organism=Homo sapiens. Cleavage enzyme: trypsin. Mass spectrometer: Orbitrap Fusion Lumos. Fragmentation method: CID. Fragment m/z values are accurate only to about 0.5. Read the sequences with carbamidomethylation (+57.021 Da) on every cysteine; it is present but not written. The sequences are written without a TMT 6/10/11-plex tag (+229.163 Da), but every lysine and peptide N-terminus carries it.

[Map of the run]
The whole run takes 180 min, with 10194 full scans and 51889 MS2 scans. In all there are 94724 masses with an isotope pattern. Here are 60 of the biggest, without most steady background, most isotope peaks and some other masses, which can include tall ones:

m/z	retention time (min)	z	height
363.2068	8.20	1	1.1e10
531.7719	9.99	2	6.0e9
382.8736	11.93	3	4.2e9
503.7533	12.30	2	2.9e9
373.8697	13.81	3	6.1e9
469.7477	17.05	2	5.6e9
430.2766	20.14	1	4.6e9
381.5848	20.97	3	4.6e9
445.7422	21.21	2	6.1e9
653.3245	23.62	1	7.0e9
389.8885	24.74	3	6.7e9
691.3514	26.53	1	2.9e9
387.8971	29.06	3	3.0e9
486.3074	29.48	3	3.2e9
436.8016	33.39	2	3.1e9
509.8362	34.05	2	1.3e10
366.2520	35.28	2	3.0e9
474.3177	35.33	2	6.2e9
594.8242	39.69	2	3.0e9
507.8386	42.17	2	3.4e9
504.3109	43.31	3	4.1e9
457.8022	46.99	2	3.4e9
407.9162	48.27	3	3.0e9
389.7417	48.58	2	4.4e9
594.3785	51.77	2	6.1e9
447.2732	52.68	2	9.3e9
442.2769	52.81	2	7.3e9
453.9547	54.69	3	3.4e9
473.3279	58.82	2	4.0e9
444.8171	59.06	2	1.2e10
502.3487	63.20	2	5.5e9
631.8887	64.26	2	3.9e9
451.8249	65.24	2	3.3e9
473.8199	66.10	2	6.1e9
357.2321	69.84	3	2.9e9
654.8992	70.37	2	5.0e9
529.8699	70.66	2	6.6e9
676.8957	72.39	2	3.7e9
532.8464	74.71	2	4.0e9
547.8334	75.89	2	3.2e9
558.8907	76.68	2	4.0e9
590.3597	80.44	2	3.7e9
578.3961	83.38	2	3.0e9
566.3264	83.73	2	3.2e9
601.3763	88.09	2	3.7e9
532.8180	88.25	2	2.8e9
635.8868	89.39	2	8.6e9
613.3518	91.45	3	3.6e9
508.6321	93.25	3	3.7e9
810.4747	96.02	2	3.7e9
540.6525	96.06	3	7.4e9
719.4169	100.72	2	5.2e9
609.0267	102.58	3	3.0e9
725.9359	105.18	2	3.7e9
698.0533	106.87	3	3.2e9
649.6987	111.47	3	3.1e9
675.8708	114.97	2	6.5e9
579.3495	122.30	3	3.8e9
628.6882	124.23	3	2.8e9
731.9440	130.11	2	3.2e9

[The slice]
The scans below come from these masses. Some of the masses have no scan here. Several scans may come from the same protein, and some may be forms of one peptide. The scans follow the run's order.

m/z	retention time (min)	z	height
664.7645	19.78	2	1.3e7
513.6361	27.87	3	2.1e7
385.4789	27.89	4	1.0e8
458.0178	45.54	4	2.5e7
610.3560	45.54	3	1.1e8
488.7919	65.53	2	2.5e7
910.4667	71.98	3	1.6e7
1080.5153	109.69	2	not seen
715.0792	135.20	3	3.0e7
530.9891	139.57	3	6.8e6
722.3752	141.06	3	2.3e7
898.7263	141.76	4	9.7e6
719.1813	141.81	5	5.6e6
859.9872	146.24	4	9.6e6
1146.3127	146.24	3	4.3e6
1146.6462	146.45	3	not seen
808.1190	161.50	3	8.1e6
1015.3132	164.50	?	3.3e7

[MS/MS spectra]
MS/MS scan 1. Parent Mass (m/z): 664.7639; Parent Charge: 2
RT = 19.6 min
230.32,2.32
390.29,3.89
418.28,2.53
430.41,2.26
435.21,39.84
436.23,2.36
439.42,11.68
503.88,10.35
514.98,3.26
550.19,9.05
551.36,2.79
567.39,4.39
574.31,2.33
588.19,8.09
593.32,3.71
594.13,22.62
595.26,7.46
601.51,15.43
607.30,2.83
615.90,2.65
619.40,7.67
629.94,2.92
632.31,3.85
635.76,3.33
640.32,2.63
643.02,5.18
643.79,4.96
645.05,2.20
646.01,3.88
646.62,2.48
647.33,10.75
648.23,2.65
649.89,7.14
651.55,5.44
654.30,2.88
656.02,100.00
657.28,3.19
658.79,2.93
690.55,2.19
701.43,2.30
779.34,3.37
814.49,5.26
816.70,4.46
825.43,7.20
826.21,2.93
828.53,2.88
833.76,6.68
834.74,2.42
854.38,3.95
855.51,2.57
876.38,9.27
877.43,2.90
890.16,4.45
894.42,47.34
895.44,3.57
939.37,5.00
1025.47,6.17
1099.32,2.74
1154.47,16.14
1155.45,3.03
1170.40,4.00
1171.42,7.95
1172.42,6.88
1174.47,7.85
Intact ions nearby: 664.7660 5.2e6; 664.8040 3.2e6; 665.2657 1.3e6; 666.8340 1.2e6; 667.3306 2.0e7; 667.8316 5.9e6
Fragment annotation: y3 (435.21), y7 (939.37), b5 (894.42), b6 (1025.47), b7 (1154.47), y3-NH3 (418.28), b5-H2O (876.38), b2 or y4 (550.19), b3-H2O or y5-NH3 (647.33), p-H2O²⁺ (656.02), y3 isotope (436.23), b5 isotope (895.44), b7 isotope (1155.45)
Possible peptides:
1. CCDNDMER (almost certain, 98%)
Source protein: E3 ubiquitin-protein ligase listerin (LTN1, O94822)

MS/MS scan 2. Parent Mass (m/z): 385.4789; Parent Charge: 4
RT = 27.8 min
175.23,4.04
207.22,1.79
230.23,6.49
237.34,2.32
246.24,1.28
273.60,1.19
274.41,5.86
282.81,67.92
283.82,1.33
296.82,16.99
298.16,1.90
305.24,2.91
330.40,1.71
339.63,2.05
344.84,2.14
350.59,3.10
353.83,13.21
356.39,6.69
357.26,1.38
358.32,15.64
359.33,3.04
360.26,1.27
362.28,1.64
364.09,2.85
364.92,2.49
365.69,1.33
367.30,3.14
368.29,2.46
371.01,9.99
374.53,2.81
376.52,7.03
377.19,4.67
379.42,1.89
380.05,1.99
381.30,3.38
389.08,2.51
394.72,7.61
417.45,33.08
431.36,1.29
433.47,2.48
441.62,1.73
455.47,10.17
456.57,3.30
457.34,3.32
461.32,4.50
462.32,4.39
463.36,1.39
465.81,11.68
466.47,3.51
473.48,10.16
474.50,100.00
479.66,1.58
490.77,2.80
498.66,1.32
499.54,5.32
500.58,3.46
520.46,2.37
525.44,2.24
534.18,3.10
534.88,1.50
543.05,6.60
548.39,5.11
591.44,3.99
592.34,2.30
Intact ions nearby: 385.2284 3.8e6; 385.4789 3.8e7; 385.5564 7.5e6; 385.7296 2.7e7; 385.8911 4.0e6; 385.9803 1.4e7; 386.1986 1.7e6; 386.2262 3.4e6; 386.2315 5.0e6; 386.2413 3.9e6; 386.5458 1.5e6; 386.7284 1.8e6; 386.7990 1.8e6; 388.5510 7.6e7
Fragment annotation: y1 (376.52), y2 (473.48), y5²⁺ (417.45), y6²⁺ (474.50), b1 (358.32), b3²⁺ (296.82), b4²⁺ (353.83), b2 or y2-H2O (455.47)
Possible peptides:
1. QPHNGFRPK (almost certain, 99%)
Source protein: SPATS2-like protein (SPATS2L, Q9NUQ6)

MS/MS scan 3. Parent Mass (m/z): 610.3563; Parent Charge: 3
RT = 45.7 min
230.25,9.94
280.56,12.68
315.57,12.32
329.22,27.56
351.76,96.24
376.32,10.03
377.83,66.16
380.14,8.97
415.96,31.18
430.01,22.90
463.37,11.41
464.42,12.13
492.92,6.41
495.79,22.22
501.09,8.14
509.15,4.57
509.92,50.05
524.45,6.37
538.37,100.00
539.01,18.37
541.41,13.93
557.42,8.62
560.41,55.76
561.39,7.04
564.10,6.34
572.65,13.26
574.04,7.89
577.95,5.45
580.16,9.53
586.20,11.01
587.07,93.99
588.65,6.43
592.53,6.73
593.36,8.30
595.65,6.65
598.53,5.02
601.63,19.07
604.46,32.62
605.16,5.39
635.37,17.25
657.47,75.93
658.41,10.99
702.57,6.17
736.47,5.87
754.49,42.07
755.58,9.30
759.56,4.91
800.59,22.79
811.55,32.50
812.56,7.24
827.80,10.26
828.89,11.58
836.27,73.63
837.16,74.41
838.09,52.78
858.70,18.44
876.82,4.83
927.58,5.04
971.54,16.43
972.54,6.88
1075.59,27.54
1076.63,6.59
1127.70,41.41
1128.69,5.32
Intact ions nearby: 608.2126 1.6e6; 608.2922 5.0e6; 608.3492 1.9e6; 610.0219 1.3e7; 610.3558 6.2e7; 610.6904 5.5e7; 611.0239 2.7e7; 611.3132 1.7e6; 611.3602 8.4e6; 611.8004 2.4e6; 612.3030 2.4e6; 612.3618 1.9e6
Fragment annotation: y1 (376.32), y2 (463.37), y3 (560.41), y4 (657.47), y4²⁺ (329.22), y5 (754.49), y5²⁺ (377.83), y6 (811.55), y7 (971.54), y9 (1127.70), b2 (702.57), b2²⁺ (351.76), b3 (759.56), b4 (858.70), b4²⁺ (430.01), b5²⁺ (509.92), b6 (1075.59), b6²⁺ (538.37), b7²⁺ (587.07), b8²⁺ (635.37), y5-H2O (736.47), b7-H2O²⁺ (577.95), p-H2O³⁺ (604.46), y3 isotope (561.39), y4 isotope (658.41), y5 isotope (755.58), y6 isotope (812.56), y7 isotope (972.54), b6 isotope (1076.63), y9 isotope (1128.69)
Possible peptides:
1. KDGVCGPPPSK (almost certain, 99%)
Source protein: RNA cytosine C(5)-methyltransferase NSUN2 (NSUN2, Q08J23)

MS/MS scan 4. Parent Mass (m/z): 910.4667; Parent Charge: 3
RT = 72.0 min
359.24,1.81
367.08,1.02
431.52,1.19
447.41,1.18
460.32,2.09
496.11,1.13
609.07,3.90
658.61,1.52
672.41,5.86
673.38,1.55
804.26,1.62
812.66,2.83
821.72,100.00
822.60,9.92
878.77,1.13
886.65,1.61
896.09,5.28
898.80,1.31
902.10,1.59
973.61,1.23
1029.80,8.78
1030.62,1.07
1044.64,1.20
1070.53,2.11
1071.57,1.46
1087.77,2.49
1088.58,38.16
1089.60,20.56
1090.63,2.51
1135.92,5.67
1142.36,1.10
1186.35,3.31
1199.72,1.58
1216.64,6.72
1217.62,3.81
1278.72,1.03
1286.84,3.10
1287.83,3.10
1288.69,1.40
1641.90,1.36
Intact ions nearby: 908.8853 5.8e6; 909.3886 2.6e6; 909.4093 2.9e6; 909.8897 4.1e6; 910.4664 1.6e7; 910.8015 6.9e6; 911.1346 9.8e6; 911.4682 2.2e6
Fragment annotation: y8 (1216.64), y8²⁺ (609.07), y12 (1641.90), y12²⁺ (821.72), y16²⁺ (1029.80), y18²⁺ (1135.92), y19²⁺ (1186.35), b1 (359.24), b2 (460.32), b4 (672.41), b8 (1088.58), y12-H2O²⁺ (812.66), b8-H2O (1070.53), b4 isotope (673.38), b8-H2O isotope (1071.57), b8 isotope (1089.60), y8 isotope (1217.62)
Possible peptides:
1. ETPDTLSDPQTVPEEEREAK (almost certain, 99%)
Source protein: E3 ubiquitin-protein ligase listerin (LTN1, O94822)

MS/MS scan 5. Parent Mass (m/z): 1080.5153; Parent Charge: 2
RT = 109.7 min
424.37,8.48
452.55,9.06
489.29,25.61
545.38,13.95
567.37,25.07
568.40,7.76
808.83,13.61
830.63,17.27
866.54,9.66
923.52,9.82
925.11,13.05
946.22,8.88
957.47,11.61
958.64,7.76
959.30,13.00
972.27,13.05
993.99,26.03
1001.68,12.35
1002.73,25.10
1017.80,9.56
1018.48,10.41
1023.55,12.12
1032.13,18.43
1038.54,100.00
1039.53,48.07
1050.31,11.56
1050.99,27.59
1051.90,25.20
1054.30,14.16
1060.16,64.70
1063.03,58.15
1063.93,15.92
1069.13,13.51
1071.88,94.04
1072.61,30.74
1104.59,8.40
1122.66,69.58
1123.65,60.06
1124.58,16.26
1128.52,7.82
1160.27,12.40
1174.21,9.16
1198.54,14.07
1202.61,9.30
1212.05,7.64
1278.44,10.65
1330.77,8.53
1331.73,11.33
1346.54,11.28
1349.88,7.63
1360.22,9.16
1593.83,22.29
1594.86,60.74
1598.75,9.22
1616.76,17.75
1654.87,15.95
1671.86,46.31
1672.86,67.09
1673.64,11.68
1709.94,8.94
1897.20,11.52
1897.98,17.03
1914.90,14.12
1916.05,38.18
Fragment annotation: -
Possible peptides: unknown

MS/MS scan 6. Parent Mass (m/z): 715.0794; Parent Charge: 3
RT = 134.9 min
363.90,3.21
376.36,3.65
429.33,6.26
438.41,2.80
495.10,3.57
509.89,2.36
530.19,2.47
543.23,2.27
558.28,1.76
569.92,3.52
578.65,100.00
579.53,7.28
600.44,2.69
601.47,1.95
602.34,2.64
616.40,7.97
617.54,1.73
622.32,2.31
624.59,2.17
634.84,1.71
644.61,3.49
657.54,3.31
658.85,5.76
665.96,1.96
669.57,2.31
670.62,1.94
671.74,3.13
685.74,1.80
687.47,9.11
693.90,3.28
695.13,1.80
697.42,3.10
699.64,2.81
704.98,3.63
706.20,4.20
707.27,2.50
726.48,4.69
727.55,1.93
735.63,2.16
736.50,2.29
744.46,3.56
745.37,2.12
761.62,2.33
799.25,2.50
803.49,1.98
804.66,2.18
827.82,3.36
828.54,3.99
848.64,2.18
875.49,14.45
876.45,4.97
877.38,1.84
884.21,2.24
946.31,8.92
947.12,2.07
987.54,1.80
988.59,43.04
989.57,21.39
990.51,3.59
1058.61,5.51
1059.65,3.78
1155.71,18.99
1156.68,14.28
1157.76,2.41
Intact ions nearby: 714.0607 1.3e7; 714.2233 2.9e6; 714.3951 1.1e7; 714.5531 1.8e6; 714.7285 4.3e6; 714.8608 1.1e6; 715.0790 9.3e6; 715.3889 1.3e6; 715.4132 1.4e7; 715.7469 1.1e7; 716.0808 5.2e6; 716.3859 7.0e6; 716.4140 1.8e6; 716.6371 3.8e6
Fragment annotation: y5 (622.32), y7 (848.64), y9 (1058.61), y10 (1155.71), y10²⁺ (578.65), b4 (657.54), b5 (744.46), b6 (875.49), b7 (988.59), b11²⁺ (704.98), b12²⁺ (761.62), b15²⁺ (946.31), b5-H2O (726.48), b5-H2O isotope (727.55), b5 isotope (745.37), b6 isotope (876.45), b7 isotope (989.57), y9 isotope (1059.65), y10 isotope (1156.68)
Possible peptides:
1. QEAVSMIPPLLLNVRPH (almost certain, 99%)
Source protein: RNA cytosine C(5)-methyltransferase NSUN2 (NSUN2, Q08J23)

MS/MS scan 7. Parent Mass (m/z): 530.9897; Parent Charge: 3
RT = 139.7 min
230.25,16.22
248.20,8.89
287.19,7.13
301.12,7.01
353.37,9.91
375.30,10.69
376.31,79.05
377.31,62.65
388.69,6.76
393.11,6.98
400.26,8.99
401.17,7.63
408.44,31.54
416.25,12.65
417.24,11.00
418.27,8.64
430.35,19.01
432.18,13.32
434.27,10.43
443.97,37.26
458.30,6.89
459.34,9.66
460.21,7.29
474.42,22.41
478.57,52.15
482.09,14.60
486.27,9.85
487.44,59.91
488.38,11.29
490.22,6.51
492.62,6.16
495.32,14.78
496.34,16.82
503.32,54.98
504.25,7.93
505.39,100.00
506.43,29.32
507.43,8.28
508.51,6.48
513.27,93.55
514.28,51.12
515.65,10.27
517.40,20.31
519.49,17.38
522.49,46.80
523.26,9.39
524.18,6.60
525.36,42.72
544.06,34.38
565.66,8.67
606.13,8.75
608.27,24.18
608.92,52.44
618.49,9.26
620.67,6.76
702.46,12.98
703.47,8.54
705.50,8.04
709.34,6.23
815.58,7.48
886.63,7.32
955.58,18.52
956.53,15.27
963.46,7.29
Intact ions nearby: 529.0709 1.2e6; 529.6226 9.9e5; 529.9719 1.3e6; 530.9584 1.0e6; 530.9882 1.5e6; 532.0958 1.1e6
Fragment annotation: y1 (376.31), y2 (505.39), y3 (618.49), y4 (705.50), y4²⁺ (353.37), y5²⁺ (388.69), b2 (490.22), b4 (702.46), b5 (815.58), b5²⁺ (408.44), b6 (886.63), b6²⁺ (443.97), b7²⁺ (487.44), b8²⁺ (544.06), b9²⁺ (608.27), b7-H2O (955.58), b7-H2O²⁺ (478.57), p-H2O³⁺ (525.36), y2 isotope (506.43)
Possible peptides:
1. MEVLIASLEK (almost certain, 99%)
Source protein: Separin (ESPL1, Q14674)

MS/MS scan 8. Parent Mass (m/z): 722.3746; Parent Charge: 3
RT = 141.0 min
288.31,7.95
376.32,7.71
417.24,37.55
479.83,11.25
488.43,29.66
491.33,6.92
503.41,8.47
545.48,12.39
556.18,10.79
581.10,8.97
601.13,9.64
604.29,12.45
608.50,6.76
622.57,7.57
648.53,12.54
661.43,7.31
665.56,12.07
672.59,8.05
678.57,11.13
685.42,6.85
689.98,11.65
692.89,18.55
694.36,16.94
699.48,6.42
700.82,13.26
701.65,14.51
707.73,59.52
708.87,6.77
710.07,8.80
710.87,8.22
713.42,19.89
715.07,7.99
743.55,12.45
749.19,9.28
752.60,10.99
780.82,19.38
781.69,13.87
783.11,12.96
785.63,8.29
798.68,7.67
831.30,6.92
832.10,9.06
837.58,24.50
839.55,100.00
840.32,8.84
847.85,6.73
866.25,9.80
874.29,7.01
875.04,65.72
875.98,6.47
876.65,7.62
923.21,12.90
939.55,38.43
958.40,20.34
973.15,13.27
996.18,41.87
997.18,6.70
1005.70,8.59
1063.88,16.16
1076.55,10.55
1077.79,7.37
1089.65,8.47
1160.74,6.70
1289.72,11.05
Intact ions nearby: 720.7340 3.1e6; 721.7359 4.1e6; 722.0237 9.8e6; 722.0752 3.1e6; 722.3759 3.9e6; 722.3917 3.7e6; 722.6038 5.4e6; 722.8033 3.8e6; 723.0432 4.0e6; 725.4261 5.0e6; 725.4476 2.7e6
Fragment annotation: y2 (288.31), y3 (417.24), y4 (488.43), y7 (876.65), y8 (1005.70), y8²⁺ (503.41), y9 (1076.55), y10²⁺ (604.29), b4 (672.59), b5 (743.55), b7 (958.40), b8 (1089.65), b8²⁺ (545.48), b9 (1160.74), b9²⁺ (581.10), b10 (1289.72), b12²⁺ (783.11), b13²⁺ (839.55), b14²⁺ (875.04), b15²⁺ (939.55), b16²⁺ (996.18), b11-H2O²⁺ (710.07), b14-H2O²⁺ (866.25)
Possible peptides:
1. LTDLASQMAEM[Oxidation]QLAELR (almost certain, 99%)
Source protein: SPATS2-like protein (SPATS2L, Q9NUQ6)

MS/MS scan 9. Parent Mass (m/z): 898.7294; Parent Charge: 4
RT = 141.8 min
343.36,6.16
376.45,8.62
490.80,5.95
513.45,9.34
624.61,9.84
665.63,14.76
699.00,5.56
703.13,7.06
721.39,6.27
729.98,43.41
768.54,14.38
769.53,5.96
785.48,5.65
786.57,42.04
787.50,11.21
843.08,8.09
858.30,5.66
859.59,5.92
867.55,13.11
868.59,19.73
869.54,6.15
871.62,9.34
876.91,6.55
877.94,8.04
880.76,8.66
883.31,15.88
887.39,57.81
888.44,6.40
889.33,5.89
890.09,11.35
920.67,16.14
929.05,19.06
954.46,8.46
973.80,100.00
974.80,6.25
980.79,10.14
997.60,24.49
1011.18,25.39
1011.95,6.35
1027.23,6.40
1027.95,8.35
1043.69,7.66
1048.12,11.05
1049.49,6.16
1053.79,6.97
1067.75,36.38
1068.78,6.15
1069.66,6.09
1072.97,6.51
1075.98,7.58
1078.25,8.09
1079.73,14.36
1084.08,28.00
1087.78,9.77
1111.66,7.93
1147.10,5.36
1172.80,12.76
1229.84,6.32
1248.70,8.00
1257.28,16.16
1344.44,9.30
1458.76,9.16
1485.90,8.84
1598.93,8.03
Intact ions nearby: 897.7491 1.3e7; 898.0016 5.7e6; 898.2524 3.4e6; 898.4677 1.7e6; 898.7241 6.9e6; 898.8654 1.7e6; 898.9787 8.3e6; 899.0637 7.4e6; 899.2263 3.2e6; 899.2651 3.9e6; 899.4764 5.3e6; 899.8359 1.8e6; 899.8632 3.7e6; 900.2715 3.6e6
Fragment annotation: y1 (376.45), y2 (513.45), y8 (1248.70), y10 (1458.76), y10²⁺ (729.98), y11²⁺ (786.57), y12²⁺ (843.08), y14²⁺ (929.05), y15²⁺ (997.60), y15³⁺ (665.63), y16³⁺ (703.13), y17²⁺ (1111.66), y18²⁺ (1147.10), y20²⁺ (1257.28), y21³⁺ (871.62), y27³⁺ (1084.08), b1 (343.36), b5 (768.54), b6 (867.55), b8 (1079.73), b12 (1485.90), b13 (1598.93), b14²⁺ (868.59), b16²⁺ (954.46), b17²⁺ (1011.18), b18²⁺ (1067.75), b20²⁺ (1172.80), b21²⁺ (1229.84), b23²⁺ (1344.44), b14-H2O²⁺ (859.59), b7 or y24³⁺ (980.79), b5 isotope (769.53)
Possible peptides:
1. IPNVDVLVGYADIHGDLLPINNDDNYHK (almost certain, 99%)
Source protein: Partitioning defective 6 homolog beta (PARD6B, Q9BYG5)

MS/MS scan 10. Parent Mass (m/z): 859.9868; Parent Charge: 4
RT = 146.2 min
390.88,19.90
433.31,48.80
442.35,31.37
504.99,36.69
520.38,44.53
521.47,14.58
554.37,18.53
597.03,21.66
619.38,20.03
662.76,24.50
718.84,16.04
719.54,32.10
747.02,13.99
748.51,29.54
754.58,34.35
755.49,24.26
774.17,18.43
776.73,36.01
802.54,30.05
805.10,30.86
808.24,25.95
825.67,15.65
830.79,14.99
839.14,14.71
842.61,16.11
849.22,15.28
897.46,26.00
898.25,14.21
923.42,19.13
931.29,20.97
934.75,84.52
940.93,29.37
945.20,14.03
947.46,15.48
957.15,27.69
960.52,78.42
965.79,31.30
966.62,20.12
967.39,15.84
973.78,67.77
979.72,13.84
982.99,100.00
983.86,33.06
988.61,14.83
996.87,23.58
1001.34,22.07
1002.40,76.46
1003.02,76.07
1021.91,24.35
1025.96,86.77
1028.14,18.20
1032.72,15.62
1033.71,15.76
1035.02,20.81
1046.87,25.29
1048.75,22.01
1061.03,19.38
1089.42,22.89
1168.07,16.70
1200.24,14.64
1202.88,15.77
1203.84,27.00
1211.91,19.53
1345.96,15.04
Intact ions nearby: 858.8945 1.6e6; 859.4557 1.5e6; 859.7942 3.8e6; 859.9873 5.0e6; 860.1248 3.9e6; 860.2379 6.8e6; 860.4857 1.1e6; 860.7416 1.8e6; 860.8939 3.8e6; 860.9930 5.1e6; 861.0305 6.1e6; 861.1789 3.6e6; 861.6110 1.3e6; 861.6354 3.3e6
Fragment annotation: y2 (433.31), y3 (520.38), y4 (619.38), y5 (748.51), y16²⁺ (965.79), y17²⁺ (1001.34), b2 (442.35), b18²⁺ (982.99), b20²⁺ (1089.42), y18-H2O²⁺ (1048.75), y8 or b19²⁺ (1032.72), y3 isotope (521.47)
Possible peptides:
1. LVPGGLAQSTGLLAVNDEVLEVNGIEVSGK (highly likely, 90%)
Source protein: Partitioning defective 6 homolog beta (PARD6B, Q9BYG5)

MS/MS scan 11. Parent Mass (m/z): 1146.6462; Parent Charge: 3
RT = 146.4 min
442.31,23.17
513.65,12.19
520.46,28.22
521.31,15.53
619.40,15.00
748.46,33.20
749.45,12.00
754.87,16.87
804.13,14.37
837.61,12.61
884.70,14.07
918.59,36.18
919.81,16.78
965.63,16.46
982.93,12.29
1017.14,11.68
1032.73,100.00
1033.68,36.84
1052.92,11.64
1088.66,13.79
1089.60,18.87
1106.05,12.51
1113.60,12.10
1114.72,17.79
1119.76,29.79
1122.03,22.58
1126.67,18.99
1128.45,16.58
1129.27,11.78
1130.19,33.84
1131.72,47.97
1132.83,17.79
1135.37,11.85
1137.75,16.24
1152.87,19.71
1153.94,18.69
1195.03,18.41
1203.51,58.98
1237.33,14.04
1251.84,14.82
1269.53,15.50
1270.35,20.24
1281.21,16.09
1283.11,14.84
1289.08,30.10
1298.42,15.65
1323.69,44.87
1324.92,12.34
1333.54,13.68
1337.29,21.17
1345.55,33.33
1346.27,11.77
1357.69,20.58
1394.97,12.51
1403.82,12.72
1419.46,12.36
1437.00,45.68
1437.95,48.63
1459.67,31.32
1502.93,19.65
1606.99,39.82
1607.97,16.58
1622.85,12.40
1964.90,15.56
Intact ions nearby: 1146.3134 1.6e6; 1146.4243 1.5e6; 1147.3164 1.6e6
Compared with scan 10, the neutral mass is about 1.00 Da heavier. Recurring here: scan 10's b2, b18²⁺, b20²⁺, y3, y4 and y5.
Fragment annotation: y3 (520.46), y4 (619.40), y5 (748.46), y7 (918.59), y22²⁺ (1237.33), b2 (442.31), b7 (837.61), b8 (965.63), b12 (1323.69), b13 (1437.00), b15 (1606.99), b15²⁺ (804.13), b18²⁺ (982.93), b19²⁺ (1032.73), b20²⁺ (1089.60), b22²⁺ (1203.51), b24²⁺ (1289.08), b25²⁺ (1345.55), b27²⁺ (1459.67), y11-NH3 (1357.69), b23-H2O²⁺ (1251.84), y19²⁺ or y9-H2O (1114.72), y5 isotope (749.45), b13 isotope (1437.95), b15 isotope (1607.97)
Possible peptides:
1. LVPGGLAQSTGLLAVNDEVLEVN[Deamidated]GIEVSGK (about even, 60%)
2. LVPGGLAQSTGLLAVNDEVLEVNGIEVSGK picked at isotope +1 (less likely, 25%)
The extra dalton could be deamidation or an isotope peak.
Source protein: Partitioning defective 6 homolog beta (PARD6B, Q9BYG5)

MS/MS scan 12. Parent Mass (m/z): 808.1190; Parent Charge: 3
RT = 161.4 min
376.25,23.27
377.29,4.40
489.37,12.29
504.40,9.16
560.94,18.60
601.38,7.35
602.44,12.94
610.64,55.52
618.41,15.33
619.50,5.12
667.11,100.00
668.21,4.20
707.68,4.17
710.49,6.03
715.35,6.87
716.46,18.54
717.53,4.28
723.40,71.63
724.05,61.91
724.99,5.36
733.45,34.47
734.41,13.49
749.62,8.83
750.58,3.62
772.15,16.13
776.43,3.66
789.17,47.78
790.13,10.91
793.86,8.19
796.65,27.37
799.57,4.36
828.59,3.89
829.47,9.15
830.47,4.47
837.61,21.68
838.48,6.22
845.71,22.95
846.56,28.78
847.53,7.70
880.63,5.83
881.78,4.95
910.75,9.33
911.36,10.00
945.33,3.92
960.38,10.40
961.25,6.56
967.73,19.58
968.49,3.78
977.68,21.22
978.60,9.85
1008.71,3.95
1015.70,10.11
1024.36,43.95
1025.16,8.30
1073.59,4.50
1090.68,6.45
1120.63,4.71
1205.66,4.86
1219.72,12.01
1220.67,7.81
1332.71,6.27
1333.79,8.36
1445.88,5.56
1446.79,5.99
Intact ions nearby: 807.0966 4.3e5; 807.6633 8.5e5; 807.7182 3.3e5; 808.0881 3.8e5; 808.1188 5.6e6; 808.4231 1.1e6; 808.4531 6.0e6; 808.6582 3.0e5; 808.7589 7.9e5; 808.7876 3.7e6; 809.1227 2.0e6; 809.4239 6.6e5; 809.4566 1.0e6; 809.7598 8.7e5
Fragment annotation: y1 (376.25), y2 (504.40), y3 (618.41), y4 (733.45), y5 (846.56), y6 (977.68), y6²⁺ (489.37), y7 (1090.68), y8²⁺ (602.44), y12²⁺ (793.86), b5 (837.61), b8 (1120.63), b8²⁺ (560.94), b9 (1219.72), b9²⁺ (610.64), b10 (1332.71), b10²⁺ (667.11), b11 (1445.88), b11²⁺ (723.40), b12²⁺ (789.17), b13²⁺ (845.71), b15²⁺ (960.38), b16²⁺ (1024.36), y4-H2O (715.35), y4-NH3 (716.46), y5-H2O (828.59), y5-NH3 (829.47), y7-NH3 (1073.59), y1 isotope (377.29), y3 isotope (619.50), y4-NH3 isotope (717.53), y4 isotope (734.41), y5-NH3 isotope (830.47), b5 isotope (838.48), y5 isotope (847.53), y6 isotope (978.60), b9 isotope (1220.67), b11 isotope (1446.79)
Possible peptides:
1. IAEFFPDAVLIMLDNQK (almost certain, 99%)
Source protein: ER membrane protein complex subunit 9 (EMC9, Q9Y3B6)

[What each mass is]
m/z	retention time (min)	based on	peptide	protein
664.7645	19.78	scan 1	CCDNDMER	LTN1
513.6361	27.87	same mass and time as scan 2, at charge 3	QPHNGFRPK	SPATS2L
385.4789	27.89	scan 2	QPHNGFRPK	SPATS2L
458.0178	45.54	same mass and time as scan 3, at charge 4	KDGVCGPPPSK	NSUN2
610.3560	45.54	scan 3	KDGVCGPPPSK	NSUN2
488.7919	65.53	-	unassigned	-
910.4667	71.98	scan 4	ETPDTLSDPQTVPEEEREAK	LTN1
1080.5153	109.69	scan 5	unassigned	-
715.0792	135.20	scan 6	QEAVSMIPPLLLNVRPH	NSUN2
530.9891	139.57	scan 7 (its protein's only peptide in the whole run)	MEVLIASLEK	ESPL1 (rests on one peptide)
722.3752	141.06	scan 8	LTDLASQMAEM[Oxidation]QLAELR	SPATS2L
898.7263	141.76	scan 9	IPNVDVLVGYADIHGDLLPINNDDNYHK	PARD6B
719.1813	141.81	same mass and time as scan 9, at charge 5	IPNVDVLVGYADIHGDLLPINNDDNYHK	PARD6B
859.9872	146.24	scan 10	LVPGGLAQSTGLLAVNDEVLEVNGIEVSGK	PARD6B
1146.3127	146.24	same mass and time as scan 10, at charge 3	LVPGGLAQSTGLLAVNDEVLEVNGIEVSGK	PARD6B
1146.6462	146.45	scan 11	LVPGGLAQSTGLLAVNDEVLEVN[Deamidated]GIEVSGK (uncertain)	PARD6B
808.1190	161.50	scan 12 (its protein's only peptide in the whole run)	IAEFFPDAVLIMLDNQK	EMC9 (rests on one peptide)
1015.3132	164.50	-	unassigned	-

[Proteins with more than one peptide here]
- Scans 1 and 4: 2 peptides of E3 ubiquitin-protein ligase listerin (LTN1, O94822). These scans cover residues 201-220 and 691-698 of its 1766 residues.
- Scans 2 and 8: 2 peptides of SPATS2-like protein (SPATS2L, Q9NUQ6). These scans cover residues 299-315 and 474-482 of its 558 residues.
- Scans 3 and 6: 2 peptides of RNA cytosine C(5)-methyltransferase NSUN2 (NSUN2, Q08J23). These scans cover residues 161-177 and 498-508 of its 767 residues.
- Scans 9, 10 and 11: 2 peptides of Partitioning defective 6 homolog beta (PARD6B, Q9BYG5). These scans cover residues 53-80 and 197-226 of its 372 residues.